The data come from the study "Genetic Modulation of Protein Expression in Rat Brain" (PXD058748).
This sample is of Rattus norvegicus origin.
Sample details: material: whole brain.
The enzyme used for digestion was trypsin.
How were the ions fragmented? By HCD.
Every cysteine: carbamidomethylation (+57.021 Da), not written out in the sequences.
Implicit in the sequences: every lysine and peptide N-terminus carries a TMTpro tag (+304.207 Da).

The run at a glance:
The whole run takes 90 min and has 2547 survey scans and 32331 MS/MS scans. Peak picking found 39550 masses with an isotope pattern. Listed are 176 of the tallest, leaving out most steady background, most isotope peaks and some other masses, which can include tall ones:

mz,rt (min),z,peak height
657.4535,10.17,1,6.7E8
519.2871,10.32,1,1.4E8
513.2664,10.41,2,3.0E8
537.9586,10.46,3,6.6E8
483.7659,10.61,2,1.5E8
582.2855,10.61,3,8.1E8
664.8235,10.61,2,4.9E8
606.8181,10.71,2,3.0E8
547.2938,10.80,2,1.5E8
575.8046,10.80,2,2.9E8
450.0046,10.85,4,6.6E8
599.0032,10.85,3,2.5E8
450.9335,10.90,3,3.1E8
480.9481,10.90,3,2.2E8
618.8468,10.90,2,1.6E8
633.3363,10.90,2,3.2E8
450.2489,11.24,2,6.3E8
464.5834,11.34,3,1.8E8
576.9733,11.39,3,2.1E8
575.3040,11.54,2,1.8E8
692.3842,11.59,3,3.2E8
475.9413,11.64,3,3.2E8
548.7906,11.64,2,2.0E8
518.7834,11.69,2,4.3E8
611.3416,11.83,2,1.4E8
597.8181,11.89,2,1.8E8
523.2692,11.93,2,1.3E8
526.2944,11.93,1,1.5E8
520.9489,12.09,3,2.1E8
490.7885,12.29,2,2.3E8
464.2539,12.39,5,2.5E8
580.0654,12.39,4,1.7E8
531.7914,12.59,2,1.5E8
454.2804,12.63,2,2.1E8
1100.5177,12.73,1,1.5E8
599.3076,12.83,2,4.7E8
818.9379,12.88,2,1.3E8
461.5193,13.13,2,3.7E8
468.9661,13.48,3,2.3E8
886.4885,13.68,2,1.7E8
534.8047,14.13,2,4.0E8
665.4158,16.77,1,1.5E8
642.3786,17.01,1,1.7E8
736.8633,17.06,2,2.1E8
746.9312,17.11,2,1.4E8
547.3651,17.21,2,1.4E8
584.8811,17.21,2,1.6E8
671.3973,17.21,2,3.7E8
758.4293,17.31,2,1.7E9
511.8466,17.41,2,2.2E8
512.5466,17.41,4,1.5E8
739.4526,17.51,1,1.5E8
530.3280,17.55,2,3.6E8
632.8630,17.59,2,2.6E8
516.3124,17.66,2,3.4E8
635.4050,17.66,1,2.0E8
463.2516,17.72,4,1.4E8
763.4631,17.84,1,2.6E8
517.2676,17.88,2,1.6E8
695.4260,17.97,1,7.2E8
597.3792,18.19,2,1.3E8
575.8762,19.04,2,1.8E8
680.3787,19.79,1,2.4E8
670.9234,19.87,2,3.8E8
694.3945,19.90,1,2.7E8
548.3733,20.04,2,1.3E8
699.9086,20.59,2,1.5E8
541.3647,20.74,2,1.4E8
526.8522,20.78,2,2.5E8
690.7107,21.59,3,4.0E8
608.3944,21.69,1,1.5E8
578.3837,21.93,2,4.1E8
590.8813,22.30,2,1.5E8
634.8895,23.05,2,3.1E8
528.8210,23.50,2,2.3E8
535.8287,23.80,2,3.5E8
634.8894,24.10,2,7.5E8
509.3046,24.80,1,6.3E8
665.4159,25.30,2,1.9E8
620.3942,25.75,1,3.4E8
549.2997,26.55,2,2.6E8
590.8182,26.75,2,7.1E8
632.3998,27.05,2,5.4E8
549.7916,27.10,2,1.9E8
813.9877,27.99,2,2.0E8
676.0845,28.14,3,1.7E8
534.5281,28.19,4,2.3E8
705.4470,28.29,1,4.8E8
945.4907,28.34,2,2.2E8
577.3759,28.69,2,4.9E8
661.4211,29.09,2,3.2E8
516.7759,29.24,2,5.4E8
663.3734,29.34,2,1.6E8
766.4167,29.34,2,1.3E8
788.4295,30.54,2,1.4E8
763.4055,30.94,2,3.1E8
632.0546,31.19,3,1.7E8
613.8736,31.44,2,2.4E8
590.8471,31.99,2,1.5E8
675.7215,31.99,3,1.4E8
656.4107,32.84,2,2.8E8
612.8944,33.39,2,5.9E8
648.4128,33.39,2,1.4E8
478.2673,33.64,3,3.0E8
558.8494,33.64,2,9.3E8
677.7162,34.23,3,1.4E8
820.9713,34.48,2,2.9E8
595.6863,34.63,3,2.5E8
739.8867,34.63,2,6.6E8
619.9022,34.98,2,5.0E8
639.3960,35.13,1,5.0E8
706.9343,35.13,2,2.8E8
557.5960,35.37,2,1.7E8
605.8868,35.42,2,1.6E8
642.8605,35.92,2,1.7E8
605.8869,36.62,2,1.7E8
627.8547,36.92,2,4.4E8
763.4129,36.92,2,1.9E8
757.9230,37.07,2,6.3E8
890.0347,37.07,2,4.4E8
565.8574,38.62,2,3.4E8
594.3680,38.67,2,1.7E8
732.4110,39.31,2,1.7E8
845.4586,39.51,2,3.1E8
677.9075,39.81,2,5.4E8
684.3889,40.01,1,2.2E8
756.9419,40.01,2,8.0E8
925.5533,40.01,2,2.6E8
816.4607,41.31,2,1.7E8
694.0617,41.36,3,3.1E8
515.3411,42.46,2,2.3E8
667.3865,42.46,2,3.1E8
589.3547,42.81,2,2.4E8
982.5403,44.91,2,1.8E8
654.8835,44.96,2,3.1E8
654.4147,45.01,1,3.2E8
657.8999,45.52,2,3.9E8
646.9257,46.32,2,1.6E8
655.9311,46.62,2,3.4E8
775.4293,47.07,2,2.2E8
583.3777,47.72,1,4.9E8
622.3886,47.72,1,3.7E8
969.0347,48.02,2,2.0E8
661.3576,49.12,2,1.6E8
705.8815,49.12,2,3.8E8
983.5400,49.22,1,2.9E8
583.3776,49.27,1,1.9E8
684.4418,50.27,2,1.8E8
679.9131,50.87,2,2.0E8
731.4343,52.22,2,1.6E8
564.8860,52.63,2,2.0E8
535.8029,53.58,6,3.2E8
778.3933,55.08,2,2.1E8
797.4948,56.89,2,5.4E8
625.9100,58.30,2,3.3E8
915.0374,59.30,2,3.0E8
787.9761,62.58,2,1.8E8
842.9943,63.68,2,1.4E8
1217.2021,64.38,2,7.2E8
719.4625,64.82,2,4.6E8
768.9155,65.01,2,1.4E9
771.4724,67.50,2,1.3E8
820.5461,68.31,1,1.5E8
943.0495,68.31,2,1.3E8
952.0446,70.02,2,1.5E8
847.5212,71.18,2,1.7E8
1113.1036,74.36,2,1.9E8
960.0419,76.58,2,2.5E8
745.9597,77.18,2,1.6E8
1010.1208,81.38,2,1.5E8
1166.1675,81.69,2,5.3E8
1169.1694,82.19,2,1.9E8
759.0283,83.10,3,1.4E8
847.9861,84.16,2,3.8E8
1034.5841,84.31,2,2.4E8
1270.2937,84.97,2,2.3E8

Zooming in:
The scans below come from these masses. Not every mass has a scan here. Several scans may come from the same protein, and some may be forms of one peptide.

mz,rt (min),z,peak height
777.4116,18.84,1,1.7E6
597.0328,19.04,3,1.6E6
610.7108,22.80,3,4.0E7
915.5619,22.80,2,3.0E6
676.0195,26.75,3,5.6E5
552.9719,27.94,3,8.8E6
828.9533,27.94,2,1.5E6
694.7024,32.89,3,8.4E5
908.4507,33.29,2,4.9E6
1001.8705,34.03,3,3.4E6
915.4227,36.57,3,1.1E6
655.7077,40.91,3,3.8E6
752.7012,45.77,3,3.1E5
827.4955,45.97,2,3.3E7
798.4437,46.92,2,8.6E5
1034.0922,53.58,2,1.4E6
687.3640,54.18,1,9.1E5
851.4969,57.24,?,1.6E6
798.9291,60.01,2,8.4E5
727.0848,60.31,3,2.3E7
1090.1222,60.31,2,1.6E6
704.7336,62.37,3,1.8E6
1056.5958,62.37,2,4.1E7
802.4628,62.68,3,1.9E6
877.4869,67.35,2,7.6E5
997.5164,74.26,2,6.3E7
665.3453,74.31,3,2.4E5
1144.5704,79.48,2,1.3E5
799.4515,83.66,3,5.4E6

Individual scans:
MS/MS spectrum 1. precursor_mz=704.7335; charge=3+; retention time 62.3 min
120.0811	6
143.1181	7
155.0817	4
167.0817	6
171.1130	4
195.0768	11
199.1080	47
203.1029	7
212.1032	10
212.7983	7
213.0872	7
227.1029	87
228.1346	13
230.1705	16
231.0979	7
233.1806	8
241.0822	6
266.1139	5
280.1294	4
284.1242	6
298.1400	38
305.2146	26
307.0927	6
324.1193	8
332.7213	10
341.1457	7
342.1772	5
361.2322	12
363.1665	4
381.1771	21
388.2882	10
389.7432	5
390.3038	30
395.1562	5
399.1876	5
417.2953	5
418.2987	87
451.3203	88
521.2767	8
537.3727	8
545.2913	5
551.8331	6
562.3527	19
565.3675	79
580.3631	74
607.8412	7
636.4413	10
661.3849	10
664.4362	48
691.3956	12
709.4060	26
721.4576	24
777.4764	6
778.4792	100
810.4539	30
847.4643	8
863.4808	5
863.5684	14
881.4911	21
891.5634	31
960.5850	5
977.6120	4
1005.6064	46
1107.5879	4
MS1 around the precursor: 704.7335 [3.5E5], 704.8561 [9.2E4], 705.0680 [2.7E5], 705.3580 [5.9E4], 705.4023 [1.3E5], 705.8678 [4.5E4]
Peak annotations: 778.4792 b5, 451.3203 y1, 227.1029 int. PE, 418.2987 b1, 565.3675 b2, 580.3631 y2, 664.4362 b3, 199.1080 int. PE-CO, 1005.6064 b7, 298.1400 int. PEA, 891.5634 b6, 810.4539 y4, 390.3038 a1, 305.2146 cleaved tag, 709.4060 y3, 721.4576 b4, 881.4911 y5, 562.3527 y2-H2O, 863.5684 a6, 228.1346 int. LN, 691.3956 y3-H2O, 636.4413 a3, 212.1032 int. NP, 537.3727 a2, 203.1029 int. TE-CO, 231.0979 int. TE, 341.1457 int. NPE, 213.0872 int. TE-H2O, 143.1181 int. GL-CO, 120.0811 F immonium, 863.4808 y5-H2O, 342.1772 int. GGLN, 545.2913 y7-H2O(2+), 399.1876 int. PEAT, 977.6120 a7, 1107.5879 y7, 171.1130 int. GL, 280.1294 int. PEA-H2O
Peptide candidates:
1. IFVGGLNPEATEEK, near certain, 99%

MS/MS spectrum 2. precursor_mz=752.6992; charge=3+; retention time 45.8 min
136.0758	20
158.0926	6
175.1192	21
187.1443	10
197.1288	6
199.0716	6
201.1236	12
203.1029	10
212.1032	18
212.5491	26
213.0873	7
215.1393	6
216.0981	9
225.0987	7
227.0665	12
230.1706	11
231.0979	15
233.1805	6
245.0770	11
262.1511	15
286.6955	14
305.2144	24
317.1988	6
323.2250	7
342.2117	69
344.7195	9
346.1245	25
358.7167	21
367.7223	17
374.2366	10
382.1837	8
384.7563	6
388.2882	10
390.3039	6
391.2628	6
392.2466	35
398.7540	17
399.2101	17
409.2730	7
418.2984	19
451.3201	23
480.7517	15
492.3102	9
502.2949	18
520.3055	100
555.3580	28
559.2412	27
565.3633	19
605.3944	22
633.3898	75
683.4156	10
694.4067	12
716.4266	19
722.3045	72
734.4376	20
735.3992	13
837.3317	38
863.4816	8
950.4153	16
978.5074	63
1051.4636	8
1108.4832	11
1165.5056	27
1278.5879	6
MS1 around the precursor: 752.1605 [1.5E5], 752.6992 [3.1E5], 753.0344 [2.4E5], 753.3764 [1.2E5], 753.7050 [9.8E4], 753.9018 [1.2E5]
Peak annotations: 520.3055 b2, 633.3898 b3, 722.3045 y5, 978.5074 b6, 837.3317 y6, 392.2466 b1, 559.2412 y4, 1165.5056 y10, 346.1245 int. TED, 305.2144 cleaved tag, 605.3944 a3, 175.1192 y1, 734.4376 b4, 136.0758 Y immonium, 716.4266 b4-H2O, 502.2949 b2-H2O, 399.2101 y3, 950.4153 y7, 231.0979 int. TE, 262.1511 y2, 227.0665 int. ED-H2O, 245.0770 int. ED, 1108.4832 y9, 203.1029 int. TE-CO, 187.1443 int. LT-CO, 492.3102 a2, 216.0981 int. GGT, 863.4816 b5, 1051.4636 y8, 382.1837 y3-NH3, 225.0987 int. HS, 213.0873 int. TE-H2O, 197.1288 int. LT-H2O, 215.1393 int. LT, 1278.5879 y11, 158.0926 y1-NH3
Peptide candidates:
1. SQLTEDLGGTLDYCHSR, near certain, 99%

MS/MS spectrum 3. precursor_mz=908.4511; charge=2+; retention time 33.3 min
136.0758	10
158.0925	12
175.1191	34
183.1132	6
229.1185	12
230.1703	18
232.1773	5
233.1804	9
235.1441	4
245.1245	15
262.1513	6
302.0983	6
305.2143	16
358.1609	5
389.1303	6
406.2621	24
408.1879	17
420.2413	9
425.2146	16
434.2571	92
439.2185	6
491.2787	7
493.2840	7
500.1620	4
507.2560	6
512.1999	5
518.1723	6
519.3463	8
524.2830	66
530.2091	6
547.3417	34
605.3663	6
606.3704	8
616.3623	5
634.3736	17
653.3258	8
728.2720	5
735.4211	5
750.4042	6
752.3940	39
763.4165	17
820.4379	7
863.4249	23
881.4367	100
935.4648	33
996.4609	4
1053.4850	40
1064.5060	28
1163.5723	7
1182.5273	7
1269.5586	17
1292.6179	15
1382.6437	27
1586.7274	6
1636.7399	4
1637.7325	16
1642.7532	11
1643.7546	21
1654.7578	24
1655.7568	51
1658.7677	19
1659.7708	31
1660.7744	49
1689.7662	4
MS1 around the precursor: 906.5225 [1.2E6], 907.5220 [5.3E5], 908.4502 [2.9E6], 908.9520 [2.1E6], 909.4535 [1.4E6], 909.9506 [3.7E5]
Peak annotations: 881.4367 y7, 434.2571 b1, 524.2830 y4, 1053.4850 y9, 752.3940 y6, 547.3417 b2, 175.1191 y1, 935.4648 b6, 1064.5060 b7, 1382.6437 y12, 406.2621 a1, 863.4249 y7-H2O, 763.4165 b4, 408.1879 y3-NH3, 634.3736 b3, 1269.5586 y11, 425.2146 y3, 305.2143 cleaved tag, 1292.6179 b9, 245.1245 y2-NH3, 229.1185 int. EV, 158.0925 y1-NH3, 136.0758 Y immonium, 519.3463 a2, 653.3258 y5, 1182.5273 y10, 1163.5723 b8, 820.4379 b5, 389.1303 int. SEGD, 262.1513 y2, 302.0983 int. EGD, 507.2560 y4-NH3, 358.1609 int. EVE, 735.4211 a4, 616.3623 b3-H2O, 996.4609 y8
Peptide candidates:
1. EISEGDEVEVYSR, near certain, 99%

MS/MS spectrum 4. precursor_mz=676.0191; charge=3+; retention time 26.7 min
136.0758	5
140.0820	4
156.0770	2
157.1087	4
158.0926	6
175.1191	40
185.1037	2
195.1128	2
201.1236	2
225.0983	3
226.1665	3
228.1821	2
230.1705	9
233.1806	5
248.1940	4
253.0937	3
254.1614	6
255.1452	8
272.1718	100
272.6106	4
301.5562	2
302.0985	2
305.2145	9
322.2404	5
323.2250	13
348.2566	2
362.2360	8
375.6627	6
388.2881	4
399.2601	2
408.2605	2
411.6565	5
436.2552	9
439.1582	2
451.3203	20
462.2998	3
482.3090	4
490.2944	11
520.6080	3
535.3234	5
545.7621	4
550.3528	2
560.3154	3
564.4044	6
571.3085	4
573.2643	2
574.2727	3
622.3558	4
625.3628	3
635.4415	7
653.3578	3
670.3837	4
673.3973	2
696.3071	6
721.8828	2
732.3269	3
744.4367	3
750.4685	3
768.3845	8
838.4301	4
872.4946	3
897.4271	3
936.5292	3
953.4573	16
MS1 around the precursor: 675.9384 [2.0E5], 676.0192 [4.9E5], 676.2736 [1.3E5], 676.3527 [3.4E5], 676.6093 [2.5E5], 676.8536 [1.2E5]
Peak annotations: 451.3203 y1, 953.4573 b6, 305.2145 cleaved tag, 436.2552 b1, 635.4415 y3, 696.3071 b10(2+), 564.4044 y2, 535.3234 b2, 545.7621 b7(2+), 838.4301 b5, 622.3558 b3, 936.5292 y6, 226.1665 y1(2+), 750.4685 y4, 574.2727 b8(2+), 408.2605 a1, 302.0985 int. GED, 439.1582 int. EDHG
Peptide candidates:
1. MVSSEDHGEDALK, near certain, 99%

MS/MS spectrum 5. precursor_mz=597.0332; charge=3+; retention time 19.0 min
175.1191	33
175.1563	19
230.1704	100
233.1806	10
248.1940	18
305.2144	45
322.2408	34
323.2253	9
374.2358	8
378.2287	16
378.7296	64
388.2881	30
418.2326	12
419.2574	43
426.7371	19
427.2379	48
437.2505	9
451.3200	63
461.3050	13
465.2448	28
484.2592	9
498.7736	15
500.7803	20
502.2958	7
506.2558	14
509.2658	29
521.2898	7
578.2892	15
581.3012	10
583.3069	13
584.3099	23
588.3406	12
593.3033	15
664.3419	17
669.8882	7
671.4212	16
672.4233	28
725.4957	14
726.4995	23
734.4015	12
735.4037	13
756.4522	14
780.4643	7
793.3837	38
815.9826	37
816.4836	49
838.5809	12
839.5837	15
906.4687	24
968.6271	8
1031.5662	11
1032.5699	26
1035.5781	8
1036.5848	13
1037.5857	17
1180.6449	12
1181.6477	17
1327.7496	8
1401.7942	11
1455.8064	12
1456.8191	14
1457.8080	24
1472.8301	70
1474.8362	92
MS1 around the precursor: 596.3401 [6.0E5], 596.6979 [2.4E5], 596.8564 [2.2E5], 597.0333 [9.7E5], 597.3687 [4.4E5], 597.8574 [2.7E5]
Peak annotations: 451.3200 y1, 305.2144 cleaved tag, 793.3837 b4, 465.2448 b1, 906.4687 b5, 664.3419 b3, 593.3033 b2, 437.2505 a1, 669.8882 b6(2+)
Peptide candidates:
1. CQAELKK, very likely, 90%

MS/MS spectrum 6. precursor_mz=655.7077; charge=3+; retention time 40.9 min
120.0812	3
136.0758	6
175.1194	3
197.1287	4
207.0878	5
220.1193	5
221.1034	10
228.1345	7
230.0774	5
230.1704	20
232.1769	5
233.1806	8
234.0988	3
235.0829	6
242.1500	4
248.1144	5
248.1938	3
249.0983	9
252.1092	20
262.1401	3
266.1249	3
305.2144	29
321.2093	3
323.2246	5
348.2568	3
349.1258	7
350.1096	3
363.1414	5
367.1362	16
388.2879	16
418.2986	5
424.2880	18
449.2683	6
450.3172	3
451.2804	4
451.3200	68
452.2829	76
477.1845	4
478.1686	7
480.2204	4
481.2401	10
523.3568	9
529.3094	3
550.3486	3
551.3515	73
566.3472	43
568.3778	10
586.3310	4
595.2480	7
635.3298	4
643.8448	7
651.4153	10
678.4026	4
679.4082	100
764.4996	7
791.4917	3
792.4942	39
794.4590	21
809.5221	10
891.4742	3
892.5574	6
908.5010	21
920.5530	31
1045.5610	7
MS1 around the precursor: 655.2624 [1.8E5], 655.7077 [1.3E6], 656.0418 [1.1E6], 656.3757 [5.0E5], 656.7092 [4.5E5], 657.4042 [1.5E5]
Peak annotations: 679.4082 b3, 452.2829 b1, 551.3515 b2, 451.3200 y1, 566.3472 y2, 792.4942 b4, 920.5530 b5, 305.2144 cleaved tag, 794.4590 y4, 908.5010 y5, 252.1092 int. HN, 424.2880 a1, 367.1362 int. HND, 651.4153 a3, 523.3568 a2, 643.8448 b8(2+), 1045.5610 y6, 764.4996 a4, 228.1345 int. VQ, 892.5574 a5, 230.0774 int. ND, 242.1500 int. QL, 480.2204 int. HNDI, 635.3298 b8-NH3(2+), 586.3310 b7(2+), 120.0812 F immonium, 891.4742 y5-NH3, 266.1249 int. QH, 529.3094 b6(2+)
Peptide candidates:
1. FVQLQHNDIDK, near certain, 99%

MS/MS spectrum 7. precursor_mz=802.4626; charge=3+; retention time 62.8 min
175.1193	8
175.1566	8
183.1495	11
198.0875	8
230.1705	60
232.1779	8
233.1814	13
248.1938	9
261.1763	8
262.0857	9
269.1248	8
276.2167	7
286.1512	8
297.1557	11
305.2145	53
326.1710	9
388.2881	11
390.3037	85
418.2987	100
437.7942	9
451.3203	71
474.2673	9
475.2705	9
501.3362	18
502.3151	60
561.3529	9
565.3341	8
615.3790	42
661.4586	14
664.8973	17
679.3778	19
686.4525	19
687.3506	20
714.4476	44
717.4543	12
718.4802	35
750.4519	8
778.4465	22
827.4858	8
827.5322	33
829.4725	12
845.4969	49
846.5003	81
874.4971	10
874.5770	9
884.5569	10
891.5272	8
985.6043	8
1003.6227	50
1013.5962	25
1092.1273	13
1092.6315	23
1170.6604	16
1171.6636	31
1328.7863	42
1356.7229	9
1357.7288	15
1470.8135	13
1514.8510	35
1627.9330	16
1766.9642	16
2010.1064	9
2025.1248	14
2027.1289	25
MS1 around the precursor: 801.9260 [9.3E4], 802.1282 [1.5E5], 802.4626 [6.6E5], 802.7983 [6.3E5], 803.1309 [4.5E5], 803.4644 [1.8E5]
Peak annotations: 418.2987 b1, 390.3037 a1, 451.3203 y1, 502.3151 y6(2+), 305.2145 cleaved tag, 1003.6227 y6, 714.4476 b4-CH4SO, 1328.7863 y9, 615.3790 b3-CH4SO, 718.4802 y4, 1514.8510 y11, 827.5322 b5-CH4SO, 1013.5962 b7-CH4SO, 778.4465 b4, 679.3778 b3, 501.3362 b2-CH4SO, 664.8973 y9(2+), 1627.9330 y12, 661.4586 y3, 884.5569 b6-CH4SO, 874.4971 b5-NH3, 262.0857 int. M[Oxidation]N, 326.1710 int. PID, 437.7942 y5(2+), 874.5770 y5, 565.3341 b2, 985.6043 y6-H2O, 286.1512 int. ER, 750.4519 a4, 891.5272 b5
Peptide candidates:
1. IM[Oxidation]NVIGEPIDERGPIK, near certain, 99%

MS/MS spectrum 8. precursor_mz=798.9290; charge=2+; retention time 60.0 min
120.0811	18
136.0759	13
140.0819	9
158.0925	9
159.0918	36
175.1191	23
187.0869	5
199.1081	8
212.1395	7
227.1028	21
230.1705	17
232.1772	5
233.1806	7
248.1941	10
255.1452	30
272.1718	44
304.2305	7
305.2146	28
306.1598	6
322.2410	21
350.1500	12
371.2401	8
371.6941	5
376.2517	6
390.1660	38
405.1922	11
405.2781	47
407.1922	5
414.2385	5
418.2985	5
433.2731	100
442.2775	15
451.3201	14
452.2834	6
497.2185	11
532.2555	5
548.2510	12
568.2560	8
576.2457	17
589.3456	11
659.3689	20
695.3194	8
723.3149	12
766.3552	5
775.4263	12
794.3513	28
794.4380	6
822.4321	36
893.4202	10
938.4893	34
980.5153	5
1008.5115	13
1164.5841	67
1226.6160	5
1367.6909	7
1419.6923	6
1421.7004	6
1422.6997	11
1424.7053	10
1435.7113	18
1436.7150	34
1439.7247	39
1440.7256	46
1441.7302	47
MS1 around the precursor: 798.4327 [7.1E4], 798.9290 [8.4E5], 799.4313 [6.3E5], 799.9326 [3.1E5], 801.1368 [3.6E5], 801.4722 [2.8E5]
Peak annotations: 433.2731 b1, 1164.5841 y9, 405.2781 a1, 272.1718 y2, 390.1660 int. PEY, 822.4321 b4, 159.0918 W immonium, 938.4893 y7, 255.1452 y2-NH3, 794.3513 int. PEYWFA, 305.2146 cleaved tag, 175.1191 y1, 227.1028 int. PE, 659.3689 b3, 120.0811 F immonium, 576.2457 int. PEYW, 442.2775 y4, 136.0759 Y immonium, 1008.5115 b5, 775.4263 y6, 350.1500 int. YW, 723.3149 int. PEYWF, 589.3456 y5, 497.2185 int. YWF, 405.1922 int. WFA, 158.0925 y1-NH3, 371.2401 y3, 568.2560 int. YWFA, 199.1081 int. PE-CO, 794.4380 a4, 980.5153 a5, 1226.6160 b7
Peptide candidates:
1. QPEYWFAVPR, near certain, 99%

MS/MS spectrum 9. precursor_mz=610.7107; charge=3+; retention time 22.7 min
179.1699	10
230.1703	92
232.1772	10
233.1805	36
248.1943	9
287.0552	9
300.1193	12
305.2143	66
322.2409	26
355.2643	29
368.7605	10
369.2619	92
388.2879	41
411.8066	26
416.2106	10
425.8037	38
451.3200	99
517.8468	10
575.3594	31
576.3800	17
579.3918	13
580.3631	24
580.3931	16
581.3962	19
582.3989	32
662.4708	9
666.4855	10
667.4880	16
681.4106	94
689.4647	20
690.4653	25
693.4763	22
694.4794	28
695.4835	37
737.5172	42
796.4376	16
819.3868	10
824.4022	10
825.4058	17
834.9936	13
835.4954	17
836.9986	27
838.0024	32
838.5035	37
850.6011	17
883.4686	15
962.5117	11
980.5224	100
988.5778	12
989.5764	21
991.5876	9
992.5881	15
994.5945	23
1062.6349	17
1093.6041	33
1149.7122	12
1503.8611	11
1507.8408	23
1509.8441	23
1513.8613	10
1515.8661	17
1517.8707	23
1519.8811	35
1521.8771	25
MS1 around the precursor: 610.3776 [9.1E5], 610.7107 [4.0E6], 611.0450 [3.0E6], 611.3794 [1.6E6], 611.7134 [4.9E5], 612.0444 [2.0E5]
Peak annotations: 980.5224 y6, 451.3200 y1, 681.4106 y3, 369.2619 b1(2+), 305.2143 cleaved tag, 737.5172 b1, 425.8037 b2(2+), 1093.6041 y7, 575.3594 b5(2+), 580.3631 y2, 850.6011 b2, 796.4376 y4, 883.4686 y5, 1149.7122 b5, 300.1193 int. PSD, 962.5117 y6-H2O, 517.8468 b4(2+)
Peptide candidates:
1. KLPSDTEK, near certain, 99%

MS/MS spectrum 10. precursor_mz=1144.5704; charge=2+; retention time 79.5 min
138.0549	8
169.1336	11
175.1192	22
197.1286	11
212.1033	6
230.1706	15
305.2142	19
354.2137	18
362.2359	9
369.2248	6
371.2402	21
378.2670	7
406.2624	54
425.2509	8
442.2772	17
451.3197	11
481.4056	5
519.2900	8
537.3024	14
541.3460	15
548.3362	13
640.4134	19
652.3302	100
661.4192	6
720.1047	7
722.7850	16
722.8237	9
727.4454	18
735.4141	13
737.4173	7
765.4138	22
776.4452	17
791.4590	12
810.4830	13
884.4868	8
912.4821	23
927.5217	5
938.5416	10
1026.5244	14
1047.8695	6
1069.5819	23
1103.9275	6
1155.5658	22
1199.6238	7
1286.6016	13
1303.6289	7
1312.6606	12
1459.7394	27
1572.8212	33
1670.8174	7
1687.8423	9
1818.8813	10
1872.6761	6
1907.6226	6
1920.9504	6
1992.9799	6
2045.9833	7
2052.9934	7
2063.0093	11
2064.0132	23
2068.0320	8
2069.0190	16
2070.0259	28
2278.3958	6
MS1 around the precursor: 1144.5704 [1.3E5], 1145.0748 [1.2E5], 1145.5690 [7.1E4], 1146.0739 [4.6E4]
Peak annotations: 652.3302 b3, 406.2624 b1, 1572.8212 y14-CH4SO, 1459.7394 y13-CH4SO, 912.4821 b5, 1069.5819 y10-CH4SO, 175.1192 y1, 765.4138 b4, 1155.5658 b7, 371.2402 y3, 305.2142 cleaved tag, 640.4134 y6, 354.2137 y3-NH3, 727.4454 y7, 442.2772 y4, 541.3460 y5, 1026.5244 b6, 537.3024 b2, 1286.6016 b8, 810.4830 y8-CH4SO, 1312.6606 y12-CH4SO, 169.1336 int. PV-CO, 197.1286 int. PV, 938.5416 y9-CH4SO, 1818.8813 y16-CH4SO, 1687.8423 y15-CH4SO, 519.2900 b2-H2O, 425.2509 y4-NH3, 884.4868 a5, 378.2670 a1, 737.4173 a4
Peptide candidates:
1. TMDIFNEMQM[Oxidation]SVVAPVR, likely, 75%
2. TMDIFNEM[Oxidation]QMSVVAPVR, long shot, 20%

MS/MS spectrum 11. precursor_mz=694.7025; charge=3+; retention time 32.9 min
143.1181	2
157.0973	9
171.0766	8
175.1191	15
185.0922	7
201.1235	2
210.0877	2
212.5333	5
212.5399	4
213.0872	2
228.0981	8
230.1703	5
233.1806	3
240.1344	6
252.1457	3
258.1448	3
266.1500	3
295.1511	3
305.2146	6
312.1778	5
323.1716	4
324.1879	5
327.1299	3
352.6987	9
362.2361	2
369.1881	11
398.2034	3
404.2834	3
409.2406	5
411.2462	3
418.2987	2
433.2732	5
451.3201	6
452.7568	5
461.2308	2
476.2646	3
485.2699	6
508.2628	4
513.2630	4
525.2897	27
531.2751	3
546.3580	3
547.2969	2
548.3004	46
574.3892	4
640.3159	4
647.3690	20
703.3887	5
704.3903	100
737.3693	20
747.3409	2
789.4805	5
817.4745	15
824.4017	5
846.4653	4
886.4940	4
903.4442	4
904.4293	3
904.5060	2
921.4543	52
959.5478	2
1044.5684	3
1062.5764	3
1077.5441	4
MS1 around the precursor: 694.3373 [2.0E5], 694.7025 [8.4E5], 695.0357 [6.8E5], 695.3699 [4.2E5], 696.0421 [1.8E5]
Peak annotations: 704.3903 b5, 921.4543 y8, 548.3004 b3, 525.2897 y4, 737.3693 y6, 647.3690 b4, 175.1191 y1, 817.4745 b6, 369.1881 y6(2+), 157.0973 int. VG, 185.0922 int. PS, 305.2146 cleaved tag, 240.1344 int. GLS-H2O, 312.1778 y2, 824.4017 y7, 789.4805 a6, 433.2732 b2, 640.3159 y5, 508.2628 y4-NH3, 886.4940 b7-H2O, 903.4442 y8-H2O, 1077.5441 y10, 904.4293 y8-NH3, 1062.5764 b9, 327.1299 int. PDN, 411.2462 y3, 295.1511 y2-NH3, 258.1448 int. GLS, 1044.5684 b9-H2O, 904.5060 b7, 201.1235 int. LS, 362.2361 b1, 213.0872 int. PD, 461.2308 y8(2+)
Peptide candidates:
1. GADVGLSTGVPSPDNVHR, near certain, 99%

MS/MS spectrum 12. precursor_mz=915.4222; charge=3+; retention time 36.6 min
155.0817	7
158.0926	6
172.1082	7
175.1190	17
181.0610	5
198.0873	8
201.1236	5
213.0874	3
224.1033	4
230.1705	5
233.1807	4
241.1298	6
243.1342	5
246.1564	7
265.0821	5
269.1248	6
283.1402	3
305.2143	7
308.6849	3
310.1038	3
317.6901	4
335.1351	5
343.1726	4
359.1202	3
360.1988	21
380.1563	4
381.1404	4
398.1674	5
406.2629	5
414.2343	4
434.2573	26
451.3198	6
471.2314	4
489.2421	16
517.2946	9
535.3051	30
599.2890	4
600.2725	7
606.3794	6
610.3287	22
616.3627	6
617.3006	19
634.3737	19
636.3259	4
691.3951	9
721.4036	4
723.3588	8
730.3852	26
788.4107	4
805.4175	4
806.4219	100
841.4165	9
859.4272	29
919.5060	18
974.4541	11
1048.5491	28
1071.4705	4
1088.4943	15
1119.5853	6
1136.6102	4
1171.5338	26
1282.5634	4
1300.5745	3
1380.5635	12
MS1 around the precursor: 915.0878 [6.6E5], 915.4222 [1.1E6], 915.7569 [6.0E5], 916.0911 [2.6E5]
Peak annotations: 806.4219 b5, 535.3051 b2, 859.4272 y7, 1048.5491 b7, 434.2573 b1, 1171.5338 y10-CH4SO, 730.3852 y6, 360.1988 y3, 617.3006 y5, 634.3737 b3, 919.5060 b6, 175.1190 y1, 489.2421 y4, 1088.4943 y9, 974.4541 y8, 517.2946 b2-H2O, 691.3951 b4, 841.4165 y7-H2O, 246.1564 y2, 305.2143 cleaved tag, 600.2725 y5-NH3, 1119.5853 b8, 616.3627 b3-H2O, 606.3794 a3, 158.0926 y1-NH3, 201.1236 int. TV, 406.2629 a1, 243.1342 int. LE, 343.1726 y3-NH3, 788.4107 b5-H2O, 599.2890 y5-H2O, 1071.4705 y9-NH3, 471.2314 y4-H2O, 1300.5745 y11-CH4SO, 359.1202 int. NDE
Peptide candidates:
1. ETVGDLEAM[Oxidation]NEM[Oxidation]NDELQENAR, very likely, 90%

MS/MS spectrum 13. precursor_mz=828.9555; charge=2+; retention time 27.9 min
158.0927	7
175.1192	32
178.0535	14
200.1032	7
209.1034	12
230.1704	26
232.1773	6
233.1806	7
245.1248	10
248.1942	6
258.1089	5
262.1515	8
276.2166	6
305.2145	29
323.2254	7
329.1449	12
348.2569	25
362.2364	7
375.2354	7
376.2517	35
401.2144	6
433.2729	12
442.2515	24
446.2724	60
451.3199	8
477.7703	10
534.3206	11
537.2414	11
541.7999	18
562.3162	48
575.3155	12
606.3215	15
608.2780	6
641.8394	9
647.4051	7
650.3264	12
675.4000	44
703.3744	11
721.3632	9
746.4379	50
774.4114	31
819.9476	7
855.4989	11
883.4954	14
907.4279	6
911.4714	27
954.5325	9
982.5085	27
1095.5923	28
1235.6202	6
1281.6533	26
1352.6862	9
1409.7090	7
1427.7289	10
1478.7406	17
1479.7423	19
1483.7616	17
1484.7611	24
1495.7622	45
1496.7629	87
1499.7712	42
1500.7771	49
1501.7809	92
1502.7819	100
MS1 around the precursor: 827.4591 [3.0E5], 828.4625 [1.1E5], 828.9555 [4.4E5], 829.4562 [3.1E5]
Peak annotations: 446.2724 y4, 746.4379 b5, 562.3162 b3, 675.4000 b4, 376.2517 b1, 175.1192 y1, 774.4114 y7, 305.2145 cleaved tag, 1095.5923 y10, 982.5085 y9, 911.4714 y8, 1281.6533 y12, 348.2569 a1, 442.2515 b6(2+), 541.7999 b8(2+), 606.3215 b9(2+), 883.4954 b6, 329.1449 int. AQE, 209.1034 int. AH, 433.2729 b2, 575.3155 y5, 703.3744 y6, 534.3206 a3, 855.4989 a6, 245.1248 y2-NH3, 477.7703 b7(2+), 641.8394 b10(2+), 954.5325 b7, 262.1515 y2, 819.9476 precursor-H2O(2+), 647.4051 a4, 158.0927 y1-NH3, 375.2354 y3, 200.1032 int. AQ, 258.1089 int. QE
Peptide candidates:
1. AGELAHAQEALSR, near certain, 99%

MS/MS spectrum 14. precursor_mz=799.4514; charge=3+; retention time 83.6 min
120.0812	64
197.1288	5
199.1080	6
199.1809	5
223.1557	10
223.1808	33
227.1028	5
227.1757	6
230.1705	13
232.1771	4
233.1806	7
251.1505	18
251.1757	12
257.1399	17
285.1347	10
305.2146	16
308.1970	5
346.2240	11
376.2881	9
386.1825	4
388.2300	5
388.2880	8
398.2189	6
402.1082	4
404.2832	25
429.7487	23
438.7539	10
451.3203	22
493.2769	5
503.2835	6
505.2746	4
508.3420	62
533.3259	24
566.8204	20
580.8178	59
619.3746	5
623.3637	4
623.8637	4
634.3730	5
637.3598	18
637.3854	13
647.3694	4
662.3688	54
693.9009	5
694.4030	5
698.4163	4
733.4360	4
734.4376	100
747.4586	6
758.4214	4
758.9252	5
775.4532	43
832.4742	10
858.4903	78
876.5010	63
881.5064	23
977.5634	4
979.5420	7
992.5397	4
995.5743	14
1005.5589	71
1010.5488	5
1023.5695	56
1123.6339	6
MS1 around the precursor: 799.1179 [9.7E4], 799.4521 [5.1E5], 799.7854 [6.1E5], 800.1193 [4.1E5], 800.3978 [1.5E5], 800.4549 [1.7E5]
Peak annotations: 734.4376 y4, 858.4903 b5-H2O, 1005.5589 b6-H2O, 120.0812 F immonium, 876.5010 b5, 508.3420 y2, 580.8178 b7(2+), 1023.5695 b6, 662.3688 b3, 775.4532 b4, 404.2832 b1, 533.3259 b2, 881.5064 y5, 451.3203 y1, 637.3598 b8(2+), 251.1505 int. HL, 257.1399 int. FH-CO, 305.2146 cleaved tag, 995.5743 a6, 637.3854 y3, 285.1347 int. FH, 223.1557 int. HL-CO, 376.2881 a1, 398.2189 int. FHL, 1123.6339 y7, 503.2835 int. LLEF, 199.1080 int. PE-CO, 747.4586 a4, 227.1757 int. LL, 199.1809 int. LL-CO, 1010.5488 y6, 619.3746 y3-H2O, 227.1028 int. PE, 758.9252 b10(2+) iso1, 634.3730 a3, 694.4030 b9(2+) iso1, 693.9009 b9(2+), 493.2769 int. HLLE, 992.5397 y6-H2O, 386.1825 int. TFH, 758.4214 b10(2+)
Peptide candidates:
1. VEELTFHLLEFPEGK, near certain, 99%

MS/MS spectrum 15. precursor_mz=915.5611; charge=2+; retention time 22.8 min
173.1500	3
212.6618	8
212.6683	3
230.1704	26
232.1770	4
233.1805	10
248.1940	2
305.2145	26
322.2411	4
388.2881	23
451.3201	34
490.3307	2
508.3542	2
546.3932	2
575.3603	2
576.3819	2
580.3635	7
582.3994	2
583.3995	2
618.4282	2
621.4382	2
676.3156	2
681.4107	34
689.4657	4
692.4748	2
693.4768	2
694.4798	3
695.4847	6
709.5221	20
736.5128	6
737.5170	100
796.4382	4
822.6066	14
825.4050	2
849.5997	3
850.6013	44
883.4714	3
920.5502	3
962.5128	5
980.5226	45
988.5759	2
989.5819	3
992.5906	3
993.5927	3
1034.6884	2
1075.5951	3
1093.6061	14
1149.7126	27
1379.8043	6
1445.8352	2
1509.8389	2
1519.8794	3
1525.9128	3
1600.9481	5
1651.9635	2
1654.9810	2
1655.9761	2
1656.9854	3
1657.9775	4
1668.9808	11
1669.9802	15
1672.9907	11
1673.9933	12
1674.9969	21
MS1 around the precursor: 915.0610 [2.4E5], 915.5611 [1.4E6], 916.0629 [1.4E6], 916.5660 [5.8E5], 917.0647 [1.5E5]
The same neutral mass as scan 9, at another charge and at about the same time. Shared peaks include scan 9's b5(2+), y1, y2, y3, y4, y5, y6 and y7.
Peak annotations: 737.5170 b1, 980.5226 y6, 850.6013 b2, 681.4107 y3, 451.3201 y1, 1149.7126 b5, 305.2145 cleaved tag, 709.5221 a1, 1093.6061 y7, 822.6066 a2, 580.3635 y2, 1379.8043 b7, 962.5128 y6-H2O, 796.4382 y4, 883.4714 y5, 1075.5951 y7-H2O, 1034.6884 b4, 575.3603 b5(2+)
Peptide candidates:
1. KLPSDTEK, near certain, 99%

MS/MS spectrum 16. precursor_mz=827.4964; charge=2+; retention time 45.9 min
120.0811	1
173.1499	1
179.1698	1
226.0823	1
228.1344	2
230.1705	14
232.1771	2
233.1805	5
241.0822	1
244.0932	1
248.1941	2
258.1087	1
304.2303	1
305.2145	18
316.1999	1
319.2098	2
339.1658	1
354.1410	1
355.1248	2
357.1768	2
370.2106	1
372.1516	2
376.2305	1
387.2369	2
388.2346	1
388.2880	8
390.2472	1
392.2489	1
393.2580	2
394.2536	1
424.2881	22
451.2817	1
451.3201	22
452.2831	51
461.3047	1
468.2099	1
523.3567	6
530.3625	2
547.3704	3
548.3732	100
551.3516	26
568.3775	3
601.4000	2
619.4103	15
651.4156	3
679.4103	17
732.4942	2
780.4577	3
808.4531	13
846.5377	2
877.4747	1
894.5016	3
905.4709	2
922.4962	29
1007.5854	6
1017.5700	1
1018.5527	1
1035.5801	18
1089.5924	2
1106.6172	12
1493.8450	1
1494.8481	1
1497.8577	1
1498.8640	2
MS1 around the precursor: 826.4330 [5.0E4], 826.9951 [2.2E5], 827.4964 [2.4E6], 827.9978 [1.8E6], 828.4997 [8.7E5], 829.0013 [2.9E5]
Peak annotations: 548.3732 y2, 452.2831 b1, 922.4962 b5, 551.3516 b2, 424.2881 a1, 451.3201 y1, 1035.5801 b6, 305.2145 cleaved tag, 679.4103 b3, 619.4103 y3, 808.4531 b4, 1106.6172 b7, 1007.5854 a6, 523.3567 a2, 894.5016 a5, 780.4577 a4, 651.4156 a3, 601.4000 y3-H2O, 1089.5924 b7-NH3, 846.5377 y5, 732.4942 y4, 228.1344 int. VQ, 372.1516 int. QEN, 357.1768 int. VQE, 905.4709 b5-NH3, 530.3625 y2-H2O, 258.1087 int. QE, 244.0932 int. EN, 226.0823 int. EN-H2O, 120.0811 F immonium, 1017.5700 b6-H2O, 339.1658 int. VQE-H2O, 354.1410 int. QEN-H2O, 1018.5527 b6-NH3
Peptide candidates:
1. FVQENLAPK, near certain, 99%

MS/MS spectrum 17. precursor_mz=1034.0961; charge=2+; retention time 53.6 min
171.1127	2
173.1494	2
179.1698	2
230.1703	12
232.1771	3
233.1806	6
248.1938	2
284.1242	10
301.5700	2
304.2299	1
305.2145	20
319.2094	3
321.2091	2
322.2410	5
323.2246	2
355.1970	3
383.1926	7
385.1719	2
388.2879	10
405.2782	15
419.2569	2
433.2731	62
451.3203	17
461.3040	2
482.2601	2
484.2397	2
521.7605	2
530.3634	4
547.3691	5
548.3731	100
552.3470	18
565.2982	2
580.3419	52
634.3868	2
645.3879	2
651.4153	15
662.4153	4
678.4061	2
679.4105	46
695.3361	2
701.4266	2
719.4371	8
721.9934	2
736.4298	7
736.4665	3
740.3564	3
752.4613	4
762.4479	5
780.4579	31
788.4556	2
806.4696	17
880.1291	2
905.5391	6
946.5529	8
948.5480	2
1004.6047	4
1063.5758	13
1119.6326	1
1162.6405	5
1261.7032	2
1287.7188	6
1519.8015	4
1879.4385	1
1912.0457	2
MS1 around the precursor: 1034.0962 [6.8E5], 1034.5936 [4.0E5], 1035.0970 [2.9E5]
Peak annotations: 548.3731 y2, 433.2731 b1, 580.3419 b2, 679.4105 b3, 780.4579 b4, 305.2145 cleaved tag, 552.3470 a2, 451.3203 y1, 806.4696 y5, 651.4153 a3, 405.2782 a1, 1063.5758 b7, 284.1242 int. PAD, 719.4371 y4, 383.1926 int. PADV, 905.5391 y6, 1287.7188 y10, 762.4479 b4-H2O, 1162.6405 b8, 1004.6047 y7, 662.4153 y3, 752.4613 a4, 1519.8015 b12, 530.3634 y2-H2O, 385.1719 int. TPAD, 1261.7032 b9, 788.4556 y5-H2O, 948.5480 b6, 482.2601 int. PADVV, 645.3879 y3-NH3, 701.4266 y4-H2O, 1119.6326 y8
Peptide candidates:
1. QFVTPADVVSGNPK, near certain, 99%

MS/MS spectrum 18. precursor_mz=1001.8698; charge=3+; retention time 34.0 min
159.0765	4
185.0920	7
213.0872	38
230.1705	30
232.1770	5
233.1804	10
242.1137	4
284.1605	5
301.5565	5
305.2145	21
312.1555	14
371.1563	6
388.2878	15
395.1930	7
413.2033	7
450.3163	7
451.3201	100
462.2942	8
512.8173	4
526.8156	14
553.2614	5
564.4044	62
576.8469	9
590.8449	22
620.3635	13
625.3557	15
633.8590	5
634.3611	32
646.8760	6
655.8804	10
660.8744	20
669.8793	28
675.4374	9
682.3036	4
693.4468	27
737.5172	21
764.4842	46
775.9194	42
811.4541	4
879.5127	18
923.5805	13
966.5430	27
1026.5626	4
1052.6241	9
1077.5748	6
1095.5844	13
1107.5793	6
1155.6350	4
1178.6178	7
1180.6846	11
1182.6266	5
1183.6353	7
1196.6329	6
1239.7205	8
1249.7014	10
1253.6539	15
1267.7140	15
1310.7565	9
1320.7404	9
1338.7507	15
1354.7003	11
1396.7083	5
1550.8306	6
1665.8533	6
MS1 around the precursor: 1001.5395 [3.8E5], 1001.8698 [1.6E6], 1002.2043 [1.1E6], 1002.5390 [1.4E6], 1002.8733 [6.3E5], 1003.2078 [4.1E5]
Peak annotations: 451.3201 y1, 564.4044 y2, 764.4842 y4, 775.9194 b9(2+), 213.0872 int. PD, 634.3611 b6(2+), 669.8793 b7(2+), 693.4468 y3, 966.5430 y6, 590.8449 b5(2+), 737.5172 b1, 305.2145 cleaved tag, 660.8744 b7-H2O(2+), 879.5127 y5, 625.3557 b6-H2O(2+), 1253.6539 y9, 1267.7140 b6, 1338.7507 b7, 526.8156 b4(2+), 312.1555 int. PDV, 1095.5844 y7, 923.5805 b3, 1180.6846 b5, 1354.7003 y10, 1249.7014 b6-H2O, 675.4374 y3-H2O, 1052.6241 b4, 1320.7404 b7-H2O, 1310.7565 a7, 1239.7205 a6, 462.2942 b3(2+), 185.0920 int. PD-CO, 1178.6178 y8-H2O, 413.2033 int. PDVT, 1550.8306 b9, 1196.6329 y8, 1077.5748 y7-H2O, 1665.8533 y13, 371.1563 int. SAPD, 159.0765 int. SA
Peptide candidates:
1. KGEEQSAPDVTGTESDAELK, near certain, 99%

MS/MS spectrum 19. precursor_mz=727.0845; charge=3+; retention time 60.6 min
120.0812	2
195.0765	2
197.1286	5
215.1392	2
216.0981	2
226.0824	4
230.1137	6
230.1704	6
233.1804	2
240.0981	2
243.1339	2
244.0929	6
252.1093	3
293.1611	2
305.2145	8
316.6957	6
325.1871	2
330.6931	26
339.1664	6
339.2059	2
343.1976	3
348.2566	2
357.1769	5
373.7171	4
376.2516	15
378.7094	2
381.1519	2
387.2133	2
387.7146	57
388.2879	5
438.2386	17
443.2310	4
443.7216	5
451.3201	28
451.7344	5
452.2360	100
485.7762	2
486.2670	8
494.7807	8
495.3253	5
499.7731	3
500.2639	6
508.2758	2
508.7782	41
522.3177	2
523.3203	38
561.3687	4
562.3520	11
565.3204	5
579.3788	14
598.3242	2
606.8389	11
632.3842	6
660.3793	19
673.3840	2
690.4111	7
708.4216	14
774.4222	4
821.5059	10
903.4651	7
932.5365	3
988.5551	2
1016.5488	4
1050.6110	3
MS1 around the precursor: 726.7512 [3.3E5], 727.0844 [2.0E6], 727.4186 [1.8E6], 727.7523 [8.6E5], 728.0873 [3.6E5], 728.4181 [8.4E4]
Peak annotations: 452.2360 b5(2+), 387.7146 b4(2+), 508.7782 b6(2+), 523.3203 b2, 451.3201 y1, 330.6931 b3(2+), 660.3793 b3, 376.2516 b1, 708.4216 y3, 579.3788 y2, 606.8389 b8-H2O(2+), 562.3520 y2-NH3, 821.5059 y4, 305.2145 cleaved tag, 690.4111 y3-H2O, 903.4651 b5, 632.3842 a3, 230.1137 int. TQ, 500.2639 b6-NH3(2+), 244.0929 int. NE, 339.1664 int. NEL-H2O, 565.3204 b7(2+), 443.7216 b5-NH3(2+), 357.1769 int. NEL, 197.1286 int. LT-H2O, 495.3253 a2, 774.4222 b4, 561.3687 y2-H2O, 226.0824 int. NE-H2O, 443.2310 b5-H2O(2+), 1016.5488 b6, 1050.6110 y6, 252.1093 int. HN, 499.7731 b6-H2O(2+), 343.1976 int. LTQ, 932.5365 y5-NH3, 348.2566 a1, 378.7094 b4-H2O(2+), 215.1392 int. LT, 216.0981 int. NE-CO, 381.1519 int. HNE, 243.1339 int. EL, 120.0812 F immonium, 988.5551 a6, 325.1871 int. LTQ-H2O
Peptide candidates:
1. AFHNELLTQLEQK, near certain, 99%

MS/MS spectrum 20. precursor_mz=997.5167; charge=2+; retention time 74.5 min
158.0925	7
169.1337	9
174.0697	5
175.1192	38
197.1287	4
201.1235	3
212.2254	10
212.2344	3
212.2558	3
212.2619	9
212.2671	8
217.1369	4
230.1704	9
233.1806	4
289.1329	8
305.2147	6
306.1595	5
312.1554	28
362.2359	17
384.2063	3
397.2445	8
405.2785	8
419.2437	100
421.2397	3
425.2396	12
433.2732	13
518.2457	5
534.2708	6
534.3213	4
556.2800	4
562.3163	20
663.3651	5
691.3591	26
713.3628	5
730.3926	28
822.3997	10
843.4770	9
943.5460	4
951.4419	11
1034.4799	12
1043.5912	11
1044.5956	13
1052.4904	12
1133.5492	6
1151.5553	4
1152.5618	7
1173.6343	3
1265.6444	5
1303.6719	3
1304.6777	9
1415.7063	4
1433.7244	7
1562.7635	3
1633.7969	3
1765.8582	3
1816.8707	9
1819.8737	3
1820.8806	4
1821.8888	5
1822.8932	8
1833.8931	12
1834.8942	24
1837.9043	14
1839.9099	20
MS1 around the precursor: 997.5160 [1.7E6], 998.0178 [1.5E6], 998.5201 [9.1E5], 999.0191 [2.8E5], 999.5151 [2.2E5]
Peak annotations: 419.2437 y3, 175.1192 y1, 730.3926 y6, 312.1554 int. PVD, 691.3591 b4, 562.3163 b3, 362.2359 b1, 433.2732 b2, 1044.5956 y9 iso1, 1034.4799 b7-H2O, 1052.4904 b7, 425.2396 int. IPVD, 951.4419 b6, 1043.5912 y9, 822.3997 b5, 169.1337 int. PV-CO, 843.4770 y7, 289.1329 y2-NH3, 405.2785 a2, 158.0925 y1-NH3, 1133.5492 b8-H2O, 305.2147 cleaved tag, 534.2708 y4, 713.3628 y6-NH3, 663.3651 a4, 306.1595 y2, 1151.5553 b8, 534.3213 a3, 197.1287 int. PV, 556.2800 int. PVDIM, 1303.6719 y11, 201.1235 int. TV
Peptide candidates:
1. GAEEMETVIPVDIMR, near certain, 99%

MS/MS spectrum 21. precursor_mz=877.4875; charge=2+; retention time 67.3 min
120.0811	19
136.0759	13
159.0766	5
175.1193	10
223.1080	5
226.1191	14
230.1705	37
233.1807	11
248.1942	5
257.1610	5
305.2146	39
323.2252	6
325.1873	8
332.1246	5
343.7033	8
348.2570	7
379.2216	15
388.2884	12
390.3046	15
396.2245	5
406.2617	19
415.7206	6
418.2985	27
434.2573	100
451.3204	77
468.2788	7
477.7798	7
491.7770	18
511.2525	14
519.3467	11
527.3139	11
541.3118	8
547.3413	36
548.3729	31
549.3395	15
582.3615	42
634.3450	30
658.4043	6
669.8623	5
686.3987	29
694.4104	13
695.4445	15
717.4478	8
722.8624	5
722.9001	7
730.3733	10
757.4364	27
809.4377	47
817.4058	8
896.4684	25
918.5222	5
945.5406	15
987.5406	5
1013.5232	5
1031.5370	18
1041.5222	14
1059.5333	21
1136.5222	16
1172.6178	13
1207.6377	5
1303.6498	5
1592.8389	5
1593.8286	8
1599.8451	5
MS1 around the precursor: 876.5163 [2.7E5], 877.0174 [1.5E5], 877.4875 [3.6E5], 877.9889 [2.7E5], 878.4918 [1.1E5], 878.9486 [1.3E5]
Peak annotations: 434.2573 b1, 451.3204 y1, 809.4377 b4, 582.3615 y2, 305.2146 cleaved tag, 547.3413 b2, 896.4684 b5, 1059.5333 b6, 406.2617 a1, 120.0811 F immonium, 1031.5370 a6, 945.5406 y5, 695.4445 y3, 1041.5222 b6-H2O, 1172.6178 b7, 136.0759 Y immonium, 694.4104 b3, 519.3467 a2, 1303.6498 b8, 1207.6377 y7
Peptide candidates:
1. EIFDSYIMK, near certain, 99%

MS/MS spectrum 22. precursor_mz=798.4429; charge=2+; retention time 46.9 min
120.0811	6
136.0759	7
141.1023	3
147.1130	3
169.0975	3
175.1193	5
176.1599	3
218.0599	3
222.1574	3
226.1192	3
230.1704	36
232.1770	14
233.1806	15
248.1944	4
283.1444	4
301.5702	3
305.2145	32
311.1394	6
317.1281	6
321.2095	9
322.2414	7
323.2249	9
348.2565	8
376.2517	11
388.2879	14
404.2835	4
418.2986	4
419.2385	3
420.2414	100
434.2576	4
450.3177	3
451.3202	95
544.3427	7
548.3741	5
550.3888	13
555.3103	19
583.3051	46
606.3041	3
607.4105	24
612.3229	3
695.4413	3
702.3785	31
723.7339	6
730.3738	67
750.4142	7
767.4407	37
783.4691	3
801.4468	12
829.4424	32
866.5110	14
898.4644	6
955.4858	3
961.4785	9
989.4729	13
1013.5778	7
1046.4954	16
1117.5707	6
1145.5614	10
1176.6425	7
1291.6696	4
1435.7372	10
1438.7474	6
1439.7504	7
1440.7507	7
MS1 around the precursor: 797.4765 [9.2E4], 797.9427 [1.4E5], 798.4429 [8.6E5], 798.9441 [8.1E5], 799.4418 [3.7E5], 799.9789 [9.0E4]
Peak annotations: 420.2414 b1, 451.3202 y1, 730.3738 b3, 583.3051 b2, 767.4407 y4, 305.2145 cleaved tag, 829.4424 b4, 702.3785 a3, 607.4105 y3, 555.3103 a2, 1046.4954 b6, 866.5110 y5, 989.4729 b5, 550.3888 y2, 801.4468 a4, 1145.5614 b7, 961.4785 a5, 136.0759 Y immonium, 750.4142 y4-NH3, 1013.5778 y6, 1176.6425 y7, 120.0811 F immonium, 311.1394 int. YF, 317.1281 int. VCG, 1117.5707 a7, 283.1444 int. YF-CO, 218.0599 int. CG
Peptide candidates:
1. DYFVCGVK, near certain, 99%

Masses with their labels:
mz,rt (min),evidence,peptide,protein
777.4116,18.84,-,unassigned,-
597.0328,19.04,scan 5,CQAELKK,Baiap2
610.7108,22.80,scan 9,KLPSDTEK,Rtn4
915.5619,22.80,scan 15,KLPSDTEK,Rtn4
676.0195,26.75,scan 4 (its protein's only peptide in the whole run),MVSSEDHGEDALK,Dzank1 (rests on one peptide)
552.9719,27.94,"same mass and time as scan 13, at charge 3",AGELAHAQEALSR,Hip1r
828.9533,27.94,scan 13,AGELAHAQEALSR,Hip1r
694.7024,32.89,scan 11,GADVGLSTGVPSPDNVHR,Uvrag
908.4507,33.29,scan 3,EISEGDEVEVYSR,Fxr1
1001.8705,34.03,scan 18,KGEEQSAPDVTGTESDAELK,Ncoa7
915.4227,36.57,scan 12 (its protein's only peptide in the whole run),ETVGDLEAM[Oxidation]NEM[Oxidation]NDELQENAR,Dctn1 (rests on one peptide)
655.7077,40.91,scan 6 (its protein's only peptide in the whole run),FVQLQHNDIDK,Cpeb3 (rests on one peptide)
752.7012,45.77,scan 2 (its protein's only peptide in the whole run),SQLTEDLGGTLDYCHSR,Mcf2l (rests on one peptide)
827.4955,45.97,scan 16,FVQENLAPK,Ivd
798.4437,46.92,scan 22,DYFVCGVK,Uvrag
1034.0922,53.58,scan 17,QFVTPADVVSGNPK,Pls3
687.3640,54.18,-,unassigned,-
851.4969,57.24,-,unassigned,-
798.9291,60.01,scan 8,QPEYWFAVPR,Ncoa7
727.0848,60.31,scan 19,AFHNELLTQLEQK,Baiap2
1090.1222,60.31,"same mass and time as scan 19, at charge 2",AFHNELLTQLEQK,Baiap2
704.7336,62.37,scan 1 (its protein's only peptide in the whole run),IFVGGLNPEATEEK,Hnrnpab (rests on one peptide)
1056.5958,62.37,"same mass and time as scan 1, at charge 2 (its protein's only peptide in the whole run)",IFVGGLNPEATEEK,Hnrnpab (rests on one peptide)
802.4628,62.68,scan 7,IM[Oxidation]NVIGEPIDERGPIK,Atp5f1b
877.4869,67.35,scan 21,EIFDSYIMK,Grk2
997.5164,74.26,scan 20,GAEEMETVIPVDIMR,Park7
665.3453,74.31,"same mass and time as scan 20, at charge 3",GAEEMETVIPVDIMR,Park7
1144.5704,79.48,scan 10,TMDIFNEMQM[Oxidation]SVVAPVR (site uncertain),Rtn4
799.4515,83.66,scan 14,VEELTFHLLEFPEGK,Pnpla8

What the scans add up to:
- Scans 5 and 19: 2 peptides of BAR/IMD domain-containing adapter protein 2 (Baiap2, Q6GMN2). These scans cover residues 96-108 and 137-143 of its 535 residues.
- Scans 8 and 18: 2 peptides of Nuclear receptor coactivator 7 (Ncoa7, F1LWN1). These scans cover residues 460-479 and 689-698 of its 968 residues.
- Scans 9, 10 and 15: 2 peptides of Reticulon-4 (Rtn4, Q9JK11). These scans cover residues 347-363 and 951-958 of its 1163 residues.
- Scans 11 and 22: 2 peptides of Similar to UV radiation resistance associated, isoform CRA_d (Uvrag, A6I6F4). These scans cover residues 337-344 and 486-503 of its 698 residues.